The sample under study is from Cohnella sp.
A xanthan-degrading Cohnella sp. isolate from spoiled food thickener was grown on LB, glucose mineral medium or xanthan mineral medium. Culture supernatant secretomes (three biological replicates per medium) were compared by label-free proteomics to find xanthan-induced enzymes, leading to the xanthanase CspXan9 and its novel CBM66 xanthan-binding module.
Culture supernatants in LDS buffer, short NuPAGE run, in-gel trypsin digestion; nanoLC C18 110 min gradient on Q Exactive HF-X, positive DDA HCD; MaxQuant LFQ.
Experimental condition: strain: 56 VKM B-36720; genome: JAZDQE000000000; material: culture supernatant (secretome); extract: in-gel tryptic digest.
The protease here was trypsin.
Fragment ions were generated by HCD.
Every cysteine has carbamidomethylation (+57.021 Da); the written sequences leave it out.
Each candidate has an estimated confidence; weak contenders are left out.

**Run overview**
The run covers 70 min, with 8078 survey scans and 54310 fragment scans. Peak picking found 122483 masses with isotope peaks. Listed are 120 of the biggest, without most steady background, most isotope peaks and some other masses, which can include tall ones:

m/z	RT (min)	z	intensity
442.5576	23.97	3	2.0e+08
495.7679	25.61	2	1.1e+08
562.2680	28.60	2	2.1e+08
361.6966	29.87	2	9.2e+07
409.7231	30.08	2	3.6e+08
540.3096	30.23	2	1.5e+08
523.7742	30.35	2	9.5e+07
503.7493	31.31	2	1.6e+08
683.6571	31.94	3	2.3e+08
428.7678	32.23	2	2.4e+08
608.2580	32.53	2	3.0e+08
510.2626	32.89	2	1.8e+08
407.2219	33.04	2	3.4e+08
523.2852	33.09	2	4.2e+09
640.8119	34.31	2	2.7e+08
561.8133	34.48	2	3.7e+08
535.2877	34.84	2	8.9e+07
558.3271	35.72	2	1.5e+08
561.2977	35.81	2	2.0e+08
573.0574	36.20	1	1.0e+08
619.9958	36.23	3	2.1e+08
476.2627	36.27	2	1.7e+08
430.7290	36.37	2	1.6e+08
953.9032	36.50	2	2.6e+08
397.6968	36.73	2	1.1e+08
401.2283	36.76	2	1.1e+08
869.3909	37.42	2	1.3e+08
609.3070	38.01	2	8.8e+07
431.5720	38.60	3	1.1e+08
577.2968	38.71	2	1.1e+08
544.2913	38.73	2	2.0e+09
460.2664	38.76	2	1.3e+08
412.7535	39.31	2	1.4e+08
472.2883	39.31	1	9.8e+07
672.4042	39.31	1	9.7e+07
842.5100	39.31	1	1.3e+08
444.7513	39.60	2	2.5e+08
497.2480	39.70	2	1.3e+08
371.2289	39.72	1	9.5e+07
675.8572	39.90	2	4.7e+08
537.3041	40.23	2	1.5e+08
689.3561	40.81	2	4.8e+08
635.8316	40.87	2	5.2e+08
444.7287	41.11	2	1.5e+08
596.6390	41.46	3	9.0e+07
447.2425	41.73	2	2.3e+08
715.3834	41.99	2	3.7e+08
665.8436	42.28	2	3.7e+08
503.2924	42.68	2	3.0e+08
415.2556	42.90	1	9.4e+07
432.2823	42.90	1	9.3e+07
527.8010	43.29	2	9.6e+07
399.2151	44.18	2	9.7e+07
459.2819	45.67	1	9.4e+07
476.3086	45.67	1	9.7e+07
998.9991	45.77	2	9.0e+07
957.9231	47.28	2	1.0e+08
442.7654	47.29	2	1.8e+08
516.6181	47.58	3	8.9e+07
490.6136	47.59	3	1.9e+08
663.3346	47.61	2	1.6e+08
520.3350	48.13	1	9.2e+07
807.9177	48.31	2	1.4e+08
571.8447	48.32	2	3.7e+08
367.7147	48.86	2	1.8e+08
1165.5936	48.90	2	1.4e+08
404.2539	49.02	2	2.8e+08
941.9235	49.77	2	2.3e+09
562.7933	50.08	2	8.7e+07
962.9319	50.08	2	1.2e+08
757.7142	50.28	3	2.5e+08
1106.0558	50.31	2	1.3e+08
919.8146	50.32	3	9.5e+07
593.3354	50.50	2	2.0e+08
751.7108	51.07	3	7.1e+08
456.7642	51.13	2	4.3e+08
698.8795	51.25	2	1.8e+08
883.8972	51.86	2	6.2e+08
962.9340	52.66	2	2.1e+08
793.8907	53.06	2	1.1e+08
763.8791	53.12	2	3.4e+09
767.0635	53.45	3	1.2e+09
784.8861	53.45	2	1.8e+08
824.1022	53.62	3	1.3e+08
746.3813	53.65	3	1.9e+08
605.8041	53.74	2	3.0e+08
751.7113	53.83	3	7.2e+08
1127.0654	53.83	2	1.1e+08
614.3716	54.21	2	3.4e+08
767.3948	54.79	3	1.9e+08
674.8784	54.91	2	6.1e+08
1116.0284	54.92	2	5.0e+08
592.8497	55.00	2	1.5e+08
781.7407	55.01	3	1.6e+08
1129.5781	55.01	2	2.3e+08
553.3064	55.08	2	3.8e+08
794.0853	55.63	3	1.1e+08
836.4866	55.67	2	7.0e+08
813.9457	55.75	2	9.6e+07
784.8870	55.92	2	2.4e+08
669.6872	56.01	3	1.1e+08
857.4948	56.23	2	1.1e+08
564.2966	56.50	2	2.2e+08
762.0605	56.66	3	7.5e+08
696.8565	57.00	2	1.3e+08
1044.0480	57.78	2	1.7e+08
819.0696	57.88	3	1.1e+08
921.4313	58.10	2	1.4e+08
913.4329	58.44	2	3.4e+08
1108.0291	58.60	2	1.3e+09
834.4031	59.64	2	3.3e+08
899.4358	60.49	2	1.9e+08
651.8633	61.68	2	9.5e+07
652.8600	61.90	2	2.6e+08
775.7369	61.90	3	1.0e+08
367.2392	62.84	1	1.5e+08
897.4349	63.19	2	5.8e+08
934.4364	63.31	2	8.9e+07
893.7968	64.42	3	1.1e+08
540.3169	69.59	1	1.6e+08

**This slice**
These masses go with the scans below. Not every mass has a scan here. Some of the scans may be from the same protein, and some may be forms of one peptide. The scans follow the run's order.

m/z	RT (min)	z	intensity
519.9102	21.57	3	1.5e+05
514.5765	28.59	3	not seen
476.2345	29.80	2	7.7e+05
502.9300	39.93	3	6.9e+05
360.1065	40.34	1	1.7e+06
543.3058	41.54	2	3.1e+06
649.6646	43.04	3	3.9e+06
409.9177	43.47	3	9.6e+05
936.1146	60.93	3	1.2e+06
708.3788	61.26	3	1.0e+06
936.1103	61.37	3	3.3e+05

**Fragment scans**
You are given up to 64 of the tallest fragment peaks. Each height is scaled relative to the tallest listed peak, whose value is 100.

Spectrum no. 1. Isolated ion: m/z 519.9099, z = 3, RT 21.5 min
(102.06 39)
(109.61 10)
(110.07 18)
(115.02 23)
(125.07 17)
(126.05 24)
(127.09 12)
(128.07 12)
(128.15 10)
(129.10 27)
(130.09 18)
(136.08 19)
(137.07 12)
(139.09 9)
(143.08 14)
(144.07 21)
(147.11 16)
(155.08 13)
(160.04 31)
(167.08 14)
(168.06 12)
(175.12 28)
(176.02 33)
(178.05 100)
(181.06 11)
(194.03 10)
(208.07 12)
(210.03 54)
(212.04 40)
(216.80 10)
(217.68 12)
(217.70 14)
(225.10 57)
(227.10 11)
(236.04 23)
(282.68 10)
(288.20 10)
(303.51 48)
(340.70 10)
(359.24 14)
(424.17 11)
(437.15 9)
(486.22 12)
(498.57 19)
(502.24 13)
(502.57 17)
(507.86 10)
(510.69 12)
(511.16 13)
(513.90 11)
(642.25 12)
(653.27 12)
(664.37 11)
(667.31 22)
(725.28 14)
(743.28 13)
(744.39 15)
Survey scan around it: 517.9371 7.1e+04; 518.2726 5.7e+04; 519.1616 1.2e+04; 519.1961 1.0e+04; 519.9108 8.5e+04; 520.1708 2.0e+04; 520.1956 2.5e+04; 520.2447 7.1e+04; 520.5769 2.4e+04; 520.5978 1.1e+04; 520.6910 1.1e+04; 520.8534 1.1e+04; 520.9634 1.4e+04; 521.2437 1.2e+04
Candidate: SHGSSDATATM(ox)HAIR (0.99)
From: Phosphate acyltransferase (plsX, A0ABT6TI77, Cohnella hashimotonis)
Peak annotations:
imm H: 110.07
y1: 175.12
b2: 225.10
y2: 288.20
y3: 359.24
prec-H2O+++: 513.90
b7: 642.25
y13++: 667.31
b8-H2O: 725.28
b8: 743.28
y6: 744.39

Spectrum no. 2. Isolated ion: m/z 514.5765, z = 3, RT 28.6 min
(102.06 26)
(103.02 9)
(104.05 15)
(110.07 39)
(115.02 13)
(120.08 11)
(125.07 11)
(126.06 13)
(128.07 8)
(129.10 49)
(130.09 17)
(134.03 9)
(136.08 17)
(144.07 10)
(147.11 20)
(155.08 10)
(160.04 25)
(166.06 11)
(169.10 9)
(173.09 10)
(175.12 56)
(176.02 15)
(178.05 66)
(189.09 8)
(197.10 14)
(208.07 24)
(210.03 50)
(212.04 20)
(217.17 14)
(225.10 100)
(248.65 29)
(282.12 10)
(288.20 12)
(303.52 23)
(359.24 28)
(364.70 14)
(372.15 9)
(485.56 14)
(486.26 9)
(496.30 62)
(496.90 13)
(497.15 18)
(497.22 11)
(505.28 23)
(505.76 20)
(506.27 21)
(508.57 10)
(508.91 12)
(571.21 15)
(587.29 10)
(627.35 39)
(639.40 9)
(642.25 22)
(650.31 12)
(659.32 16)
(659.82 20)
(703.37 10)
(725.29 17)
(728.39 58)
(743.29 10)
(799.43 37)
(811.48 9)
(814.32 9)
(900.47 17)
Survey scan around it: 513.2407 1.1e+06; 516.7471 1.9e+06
Relative to scan 1, this peptide measures about 16.00 Da lighter. Shared peaks include that scan's b2, b7, b8, y1, y2 and y3. Shifted by that mass, divided by the ion's charge: that scan's y6 to 728.39, y13++ to 659.32.
Candidate: SHGSSDATATMHAIR (0.99)
From: Phosphate acyltransferase (plsX, A0ABT6TI77, Cohnella hashimotonis)
Peak annotations:
imm M: 104.05
imm H: 110.07
int. AT-H2O: 155.08
int. AT: 173.09
y1: 175.12
a2: 197.10
b2: 225.10
y4++: 248.65
b3: 282.12
y2: 288.20
y3: 359.24
y6++: 364.70
b8++: 372.15
y14+++: 485.56
y9++: 486.26
y4: 496.30
prec-H2O+++: 508.57
prec-NH3+++: 508.91
b6: 571.21
y11++: 587.29
y5: 627.35
b7: 642.25
y13-H2O++: 650.31
y13++: 659.32
y13++ isotope: 659.82
b8-H2O: 725.29
y6: 728.39
b8: 743.29
y7: 799.43
b9: 814.32
y8: 900.47

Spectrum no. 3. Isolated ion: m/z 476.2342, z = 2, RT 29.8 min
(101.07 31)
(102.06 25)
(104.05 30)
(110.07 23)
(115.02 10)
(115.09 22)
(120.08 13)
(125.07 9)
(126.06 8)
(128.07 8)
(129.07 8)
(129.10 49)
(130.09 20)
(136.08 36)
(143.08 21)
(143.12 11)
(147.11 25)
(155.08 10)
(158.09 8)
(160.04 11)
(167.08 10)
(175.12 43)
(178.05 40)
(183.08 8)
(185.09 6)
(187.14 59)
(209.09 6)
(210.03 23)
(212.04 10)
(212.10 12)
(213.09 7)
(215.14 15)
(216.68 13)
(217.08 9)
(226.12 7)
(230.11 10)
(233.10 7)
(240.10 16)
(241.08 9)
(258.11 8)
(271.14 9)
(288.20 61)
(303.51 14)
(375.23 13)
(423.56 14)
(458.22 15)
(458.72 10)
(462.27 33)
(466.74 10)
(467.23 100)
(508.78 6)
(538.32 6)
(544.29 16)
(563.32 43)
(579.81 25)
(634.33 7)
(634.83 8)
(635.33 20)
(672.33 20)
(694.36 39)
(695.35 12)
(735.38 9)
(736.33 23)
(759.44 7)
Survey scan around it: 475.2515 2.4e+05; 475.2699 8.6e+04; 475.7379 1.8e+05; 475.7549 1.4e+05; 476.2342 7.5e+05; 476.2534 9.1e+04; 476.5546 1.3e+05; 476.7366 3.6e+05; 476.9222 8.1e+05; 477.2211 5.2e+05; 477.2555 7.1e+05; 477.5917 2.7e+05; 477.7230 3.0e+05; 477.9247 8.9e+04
Candidate: QEMTSSLR (0.99)
From: Phosphate acyltransferase (plsX, A0ABT6TI77, Cohnella hashimotonis)
Peak annotations:
a1: 101.07
imm E: 102.06
imm M: 104.05
y1-NH3: 158.09
y1: 175.12
a2: 230.11
b2-H2O: 240.10
b2-NH3: 241.08
b2: 258.11
y2: 288.20
y3: 375.23
y4: 462.27
prec-H2O++: 467.23
y5: 563.32
y6: 694.36

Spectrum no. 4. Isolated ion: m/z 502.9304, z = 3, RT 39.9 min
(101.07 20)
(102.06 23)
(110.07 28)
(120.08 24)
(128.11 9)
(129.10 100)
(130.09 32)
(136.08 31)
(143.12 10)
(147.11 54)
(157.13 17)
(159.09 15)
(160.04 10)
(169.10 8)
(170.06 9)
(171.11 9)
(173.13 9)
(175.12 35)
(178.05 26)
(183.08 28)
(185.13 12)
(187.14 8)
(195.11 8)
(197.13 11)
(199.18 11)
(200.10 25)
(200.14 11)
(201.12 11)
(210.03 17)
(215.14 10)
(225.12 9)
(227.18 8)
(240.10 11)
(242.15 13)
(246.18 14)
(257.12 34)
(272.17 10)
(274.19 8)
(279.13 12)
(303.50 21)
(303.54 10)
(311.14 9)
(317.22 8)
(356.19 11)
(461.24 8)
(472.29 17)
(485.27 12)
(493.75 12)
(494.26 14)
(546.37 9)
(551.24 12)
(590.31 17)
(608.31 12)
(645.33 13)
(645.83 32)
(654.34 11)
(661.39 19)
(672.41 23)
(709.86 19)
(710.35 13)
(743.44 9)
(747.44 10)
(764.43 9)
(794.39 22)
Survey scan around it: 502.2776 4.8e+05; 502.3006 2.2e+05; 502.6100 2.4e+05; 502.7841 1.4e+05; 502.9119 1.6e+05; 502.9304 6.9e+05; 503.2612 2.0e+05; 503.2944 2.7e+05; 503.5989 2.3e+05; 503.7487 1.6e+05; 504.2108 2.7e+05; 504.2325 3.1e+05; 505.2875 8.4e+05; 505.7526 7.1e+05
Candidate: AQQGTVKWFNAEK (0.99)
From: Cold-shock protein (KB449_26725, A0ABT6TNZ9, Cohnella hashimotonis)
Peak annotations:
imm Q: 101.07
imm E: 102.06
imm F: 120.08
y1-H2O: 129.10
y1-NH3: 130.09
y1: 147.11
imm W: 159.09
b2-NH3: 183.08
b2: 200.10
b3-NH3: 311.14
y4: 461.24
y10++: 590.31
y5: 608.31
y11-H2O++: 645.33
y11-NH3++: 645.83
y11++: 654.34
y12-NH3++: 709.86
y6: 794.39

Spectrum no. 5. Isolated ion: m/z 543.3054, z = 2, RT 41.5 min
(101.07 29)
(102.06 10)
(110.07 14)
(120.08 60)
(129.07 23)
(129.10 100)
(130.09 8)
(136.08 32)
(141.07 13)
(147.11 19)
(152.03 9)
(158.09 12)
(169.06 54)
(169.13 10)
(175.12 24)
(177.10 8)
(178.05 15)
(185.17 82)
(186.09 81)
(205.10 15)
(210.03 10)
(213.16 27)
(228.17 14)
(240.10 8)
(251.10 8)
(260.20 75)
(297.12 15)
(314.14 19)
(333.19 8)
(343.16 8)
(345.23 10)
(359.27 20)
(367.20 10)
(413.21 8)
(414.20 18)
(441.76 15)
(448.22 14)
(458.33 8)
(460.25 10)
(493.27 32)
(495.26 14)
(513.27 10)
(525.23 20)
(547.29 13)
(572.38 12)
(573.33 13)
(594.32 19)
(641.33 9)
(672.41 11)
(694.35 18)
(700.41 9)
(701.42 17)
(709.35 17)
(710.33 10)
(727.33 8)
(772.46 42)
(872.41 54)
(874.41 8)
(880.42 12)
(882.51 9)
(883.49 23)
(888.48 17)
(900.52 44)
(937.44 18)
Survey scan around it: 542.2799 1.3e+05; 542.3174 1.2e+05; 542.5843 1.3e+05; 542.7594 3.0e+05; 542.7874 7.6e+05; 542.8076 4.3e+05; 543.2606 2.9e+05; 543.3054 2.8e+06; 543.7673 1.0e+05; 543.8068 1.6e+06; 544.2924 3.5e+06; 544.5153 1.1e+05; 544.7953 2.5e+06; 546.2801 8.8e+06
Candidate: GQQAENVVKL (0.99)
From: a variant or close relative of Cold-shock protein (KB449_26725, A0ABT6TNZ9, Cohnella hashimotonis)
Peak annotations:
imm Q: 101.07
imm E: 102.06
a2: 158.09
b2-NH3: 169.06
b2: 186.09
y2: 260.20
b3-NH3: 297.12
b3: 314.14
int. ENV: 343.16
y3: 359.27
int. AENV: 414.20
y8-H2O++: 441.76
y4: 458.33
y5: 572.38
y6: 701.42
b7: 727.33
y7: 772.46
y8-H2O: 882.51
y8-NH3: 883.49
y8: 900.52

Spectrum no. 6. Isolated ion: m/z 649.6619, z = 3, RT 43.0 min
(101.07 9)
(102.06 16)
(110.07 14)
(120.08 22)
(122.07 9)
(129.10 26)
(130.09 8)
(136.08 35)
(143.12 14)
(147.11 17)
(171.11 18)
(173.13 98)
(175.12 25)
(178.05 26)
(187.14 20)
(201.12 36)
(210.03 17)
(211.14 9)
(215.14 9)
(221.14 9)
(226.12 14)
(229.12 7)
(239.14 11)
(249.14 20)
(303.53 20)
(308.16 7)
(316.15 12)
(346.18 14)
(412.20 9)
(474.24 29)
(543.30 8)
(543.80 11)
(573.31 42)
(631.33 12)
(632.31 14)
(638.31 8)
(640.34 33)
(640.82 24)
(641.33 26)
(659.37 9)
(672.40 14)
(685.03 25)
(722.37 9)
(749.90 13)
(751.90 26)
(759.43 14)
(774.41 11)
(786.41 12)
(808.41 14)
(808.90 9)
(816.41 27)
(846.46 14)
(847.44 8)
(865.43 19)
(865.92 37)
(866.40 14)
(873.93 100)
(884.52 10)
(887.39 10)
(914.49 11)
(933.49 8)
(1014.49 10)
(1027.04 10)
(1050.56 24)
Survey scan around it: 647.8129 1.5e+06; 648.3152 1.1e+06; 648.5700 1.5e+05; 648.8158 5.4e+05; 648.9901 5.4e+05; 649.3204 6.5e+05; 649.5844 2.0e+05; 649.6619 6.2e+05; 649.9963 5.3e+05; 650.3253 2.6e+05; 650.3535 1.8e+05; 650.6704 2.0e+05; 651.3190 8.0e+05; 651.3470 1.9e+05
Candidate: SLDEGQRVEFNVVQGNR (0.99)
From: a variant or close relative of Cold-shock protein (KB449_26725, A0ABT6TNZ9, Cohnella hashimotonis)
Peak annotations:
imm Q: 101.07
imm E: 102.06
imm F: 120.08
a2: 173.13
y1: 175.12
b2: 201.12
int. LD: 229.12
b3: 316.15
y3: 346.18
y4: 474.24
y5: 573.31
b11++: 638.31
y13++: 751.90
y7: 786.41
y14++: 816.41
y15-NH3++: 865.43
y15-NH3++ isotope: 865.92
y15++: 873.93
y8: 933.49
b9: 1014.49

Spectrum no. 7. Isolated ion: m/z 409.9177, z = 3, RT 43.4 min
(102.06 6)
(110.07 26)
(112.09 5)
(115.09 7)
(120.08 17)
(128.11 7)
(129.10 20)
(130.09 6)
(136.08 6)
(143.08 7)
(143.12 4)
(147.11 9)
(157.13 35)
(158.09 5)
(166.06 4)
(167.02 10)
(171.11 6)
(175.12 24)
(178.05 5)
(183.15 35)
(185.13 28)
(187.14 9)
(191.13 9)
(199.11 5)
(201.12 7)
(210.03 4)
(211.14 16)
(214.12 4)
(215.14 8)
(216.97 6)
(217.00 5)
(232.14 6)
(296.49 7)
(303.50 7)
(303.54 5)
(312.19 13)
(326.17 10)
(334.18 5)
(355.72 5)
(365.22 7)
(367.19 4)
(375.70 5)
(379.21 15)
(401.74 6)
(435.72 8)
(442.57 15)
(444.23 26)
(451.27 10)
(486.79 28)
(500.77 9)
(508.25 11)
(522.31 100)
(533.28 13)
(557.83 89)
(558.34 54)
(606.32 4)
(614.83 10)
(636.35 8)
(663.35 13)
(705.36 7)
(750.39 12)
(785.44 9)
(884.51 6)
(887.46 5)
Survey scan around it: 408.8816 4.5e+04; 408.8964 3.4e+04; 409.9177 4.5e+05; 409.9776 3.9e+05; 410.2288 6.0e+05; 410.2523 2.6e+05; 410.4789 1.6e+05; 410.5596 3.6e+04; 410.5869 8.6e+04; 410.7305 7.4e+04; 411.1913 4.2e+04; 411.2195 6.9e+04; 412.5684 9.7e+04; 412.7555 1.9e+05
Candidate: LAAAVLRPNFR (0.99)
From: Phosphate acyltransferase (plsX, A0ABT6TI77, Cohnella hashimotonis)
Peak annotations:
imm R-NH3: 112.09
int. AA-CO: 115.09
imm F: 120.08
int. AA: 143.08
int. AV-CO: 143.12
a2: 157.13
y1-NH3: 158.09
int. AV: 171.11
y1: 175.12
b2: 185.13
int. AAA: 214.12
y6++: 401.74
y7++: 451.27
y8++: 486.79
y9++: 522.31
y4: 533.28
y10++: 557.83
y6-NH3: 785.44
y7-NH3: 884.51
Looks chimeric with: PLTPLDIHNKEFGR (4+), giving b2 211.14, y2 232.14, b3 312.19, y3 379.21, y4 508.25, y5 636.35, y6 750.39

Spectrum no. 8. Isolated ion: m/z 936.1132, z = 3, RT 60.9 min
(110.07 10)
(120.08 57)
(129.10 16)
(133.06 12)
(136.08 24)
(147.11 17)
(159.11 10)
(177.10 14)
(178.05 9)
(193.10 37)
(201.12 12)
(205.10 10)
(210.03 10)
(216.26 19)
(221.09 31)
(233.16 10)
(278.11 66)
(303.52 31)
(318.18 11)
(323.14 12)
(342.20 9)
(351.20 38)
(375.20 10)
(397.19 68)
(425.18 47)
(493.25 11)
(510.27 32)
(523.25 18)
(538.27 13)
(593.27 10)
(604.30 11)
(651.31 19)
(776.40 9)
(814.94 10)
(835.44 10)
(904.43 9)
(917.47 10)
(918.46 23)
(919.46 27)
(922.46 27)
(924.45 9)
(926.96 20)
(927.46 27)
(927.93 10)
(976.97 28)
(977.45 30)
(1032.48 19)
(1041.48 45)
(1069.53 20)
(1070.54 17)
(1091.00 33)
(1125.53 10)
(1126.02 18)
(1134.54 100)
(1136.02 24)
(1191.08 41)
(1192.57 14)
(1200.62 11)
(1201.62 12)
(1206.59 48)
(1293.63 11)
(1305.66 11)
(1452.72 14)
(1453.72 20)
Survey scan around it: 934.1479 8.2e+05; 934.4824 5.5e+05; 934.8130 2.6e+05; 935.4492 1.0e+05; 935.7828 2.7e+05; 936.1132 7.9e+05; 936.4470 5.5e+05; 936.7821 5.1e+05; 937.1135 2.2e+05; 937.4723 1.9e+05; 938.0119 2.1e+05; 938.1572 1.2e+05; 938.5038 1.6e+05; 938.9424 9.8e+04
Candidate: GYGFISVEDGNDVFVHFSAIQGDGFK as its M+1 isotope (0.99)
From: a variant or close relative of Cold-shock protein (KB449_26725, A0ABT6TNZ9, Cohnella hashimotonis)
Peak annotations:
imm H: 110.07
imm F: 120.08
y1-H2O: 129.10
imm Y: 136.08
y1: 147.11
int. GF-CO: 177.10
a2: 193.10
int. IS: 201.12
int. GF: 205.10
b2: 221.09
b3: 278.11
int. GFI: 318.18
y3: 351.20
a4: 397.19
b4: 425.18
a5: 510.27
y5: 523.25
b5: 538.27
y6: 651.31
y14++: 776.40
y8: 835.44
y17++: 919.46
y9: 922.46
y18++: 976.97
b18-NH3++: 977.45
y19-H2O++: 1032.48
y19++: 1041.48
y10: 1069.53
y20++: 1091.00
y21-H2O++: 1125.53
y21-NH3++: 1126.02
y21++: 1134.54
y22++: 1191.08
y11: 1206.59
y12: 1305.66
y13: 1452.72
y13 isotope: 1453.72

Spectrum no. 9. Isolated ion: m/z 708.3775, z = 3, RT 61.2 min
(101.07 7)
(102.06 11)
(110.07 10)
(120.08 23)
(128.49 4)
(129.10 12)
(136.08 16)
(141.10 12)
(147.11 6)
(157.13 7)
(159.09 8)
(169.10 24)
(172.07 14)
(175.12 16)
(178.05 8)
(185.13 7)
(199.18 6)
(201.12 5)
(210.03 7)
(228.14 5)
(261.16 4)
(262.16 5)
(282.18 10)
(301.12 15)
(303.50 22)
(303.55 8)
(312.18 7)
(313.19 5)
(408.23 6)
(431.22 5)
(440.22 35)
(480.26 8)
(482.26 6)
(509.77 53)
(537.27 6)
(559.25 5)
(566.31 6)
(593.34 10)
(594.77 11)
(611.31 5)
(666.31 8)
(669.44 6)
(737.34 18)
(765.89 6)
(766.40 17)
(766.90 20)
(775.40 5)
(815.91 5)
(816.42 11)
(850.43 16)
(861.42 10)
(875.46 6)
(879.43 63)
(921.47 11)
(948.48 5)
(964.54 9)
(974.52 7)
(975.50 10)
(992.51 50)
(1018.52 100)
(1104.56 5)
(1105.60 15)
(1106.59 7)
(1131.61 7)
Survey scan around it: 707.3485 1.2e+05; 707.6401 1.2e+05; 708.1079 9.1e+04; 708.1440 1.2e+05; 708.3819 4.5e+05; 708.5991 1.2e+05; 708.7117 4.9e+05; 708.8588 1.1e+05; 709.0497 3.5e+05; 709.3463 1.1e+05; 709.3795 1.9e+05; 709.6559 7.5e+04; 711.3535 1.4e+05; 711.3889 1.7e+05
Candidate: HTVAAIDNGLIPALAEEFGGK (0.99)
From: Phosphate acyltransferase (plsX, A0ABT6TI77, Cohnella hashimotonis)
Peak annotations:
imm E: 102.06
imm H: 110.07
imm F: 120.08
y1-H2O: 129.10
int. PA-CO: 141.10
y1: 147.11
int. AI-CO: 157.13
int. PA: 169.10
int. NG: 172.07
int. AI: 185.13
int. TV: 201.12
y3: 261.16
int. IPA: 282.18
y4: 408.23
b9-H2O++: 431.22
b9++: 440.22
b5: 480.26
int. PALAE: 482.26
y10++: 509.77
y5: 537.27
y11++: 566.31
b6: 593.34
y6: 666.31
y7: 737.34
y15++: 765.89
y8: 850.43
b9-H2O: 861.42
b9: 879.43
y9: 921.47
b10-NH3: 975.50
b10: 992.51
y10: 1018.52
b11: 1105.60
y11: 1131.61

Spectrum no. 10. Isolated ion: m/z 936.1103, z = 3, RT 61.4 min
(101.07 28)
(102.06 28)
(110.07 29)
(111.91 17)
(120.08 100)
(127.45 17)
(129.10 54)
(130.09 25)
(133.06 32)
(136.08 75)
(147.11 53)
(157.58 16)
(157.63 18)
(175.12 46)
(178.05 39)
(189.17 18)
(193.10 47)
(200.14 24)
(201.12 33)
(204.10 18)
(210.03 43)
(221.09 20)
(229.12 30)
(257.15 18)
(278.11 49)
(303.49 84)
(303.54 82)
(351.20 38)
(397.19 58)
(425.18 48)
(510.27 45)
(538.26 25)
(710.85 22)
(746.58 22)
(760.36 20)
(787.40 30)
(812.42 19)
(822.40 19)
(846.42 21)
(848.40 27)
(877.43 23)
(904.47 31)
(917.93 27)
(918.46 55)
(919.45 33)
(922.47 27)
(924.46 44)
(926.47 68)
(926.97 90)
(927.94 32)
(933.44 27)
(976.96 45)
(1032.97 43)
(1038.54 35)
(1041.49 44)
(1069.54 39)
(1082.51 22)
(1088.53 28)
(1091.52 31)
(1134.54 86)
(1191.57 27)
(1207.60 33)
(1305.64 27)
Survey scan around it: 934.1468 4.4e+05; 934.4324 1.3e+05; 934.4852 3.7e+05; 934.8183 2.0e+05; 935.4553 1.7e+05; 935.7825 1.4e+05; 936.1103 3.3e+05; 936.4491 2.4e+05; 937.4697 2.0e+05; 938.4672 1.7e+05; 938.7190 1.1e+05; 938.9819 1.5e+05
Candidate: GYGFISVEDGNDVFVHFSAIQGDGFK as its M+1 isotope (0.90)
From: a variant or close relative of Cold-shock protein (KB449_26725, A0ABT6TNZ9, Cohnella hashimotonis)
Peak annotations:
imm Q: 101.07
imm E: 102.06
imm H: 110.07
imm F: 120.08
y1-H2O: 129.10
y1-NH3: 130.09
imm Y: 136.08
y1: 147.11
a2: 193.10
b2: 221.09
b3: 278.11
y3: 351.20
a4: 397.19
b4: 425.18
a5: 510.27
b5: 538.26
y9-H2O: 904.47
y17++: 919.45
y9: 922.47
b17-H2O++: 933.44
y18++: 976.96
y19-NH3++: 1032.97
y19++: 1041.49
y10: 1069.54
y20-NH3++: 1082.51
y21++: 1134.54
y12: 1305.64

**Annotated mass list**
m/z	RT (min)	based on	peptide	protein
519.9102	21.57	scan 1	SHGSSDATATM(ox)HAIR	plsX
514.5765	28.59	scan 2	SHGSSDATATMHAIR	plsX
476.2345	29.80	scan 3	QEMTSSLR	plsX
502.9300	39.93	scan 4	AQQGTVKWFNAEK	Cold-shock protein (A0ABT6TNZ9)
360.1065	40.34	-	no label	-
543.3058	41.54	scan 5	GQQAENVVKL	a variant or close relative of Cold-shock protein (A0ABT6TNZ9)
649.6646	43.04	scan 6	SLDEGQRVEFNVVQGNR	a variant or close relative of Cold-shock protein (A0ABT6TNZ9)
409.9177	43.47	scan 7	LAAAVLRPNFR	plsX
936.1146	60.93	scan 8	GYGFISVEDGNDVFVHFSAIQGDGFK as its M+1 isotope	a variant or close relative of Cold-shock protein (A0ABT6TNZ9)
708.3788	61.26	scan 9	HTVAAIDNGLIPALAEEFGGK	plsX
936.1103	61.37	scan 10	GYGFISVEDGNDVFVHFSAIQGDGFK as its M+1 isotope	a variant or close relative of Cold-shock protein (A0ABT6TNZ9)

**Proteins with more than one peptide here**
- Scans 1, 2, 3, 7 and 9: 4 peptides of Phosphate acyltransferase (plsX, A0ABT6TI77, Cohnella hashimotonis). These scans cover residues 248-255, 258-268 and 294-329 of its 329 residues.
- Scans 4, 5, 6, 8 and 10: 4 peptides of Cold-shock protein (KB449_26725, A0ABT6TNZ9, Cohnella hashimotonis) or of its close relatives.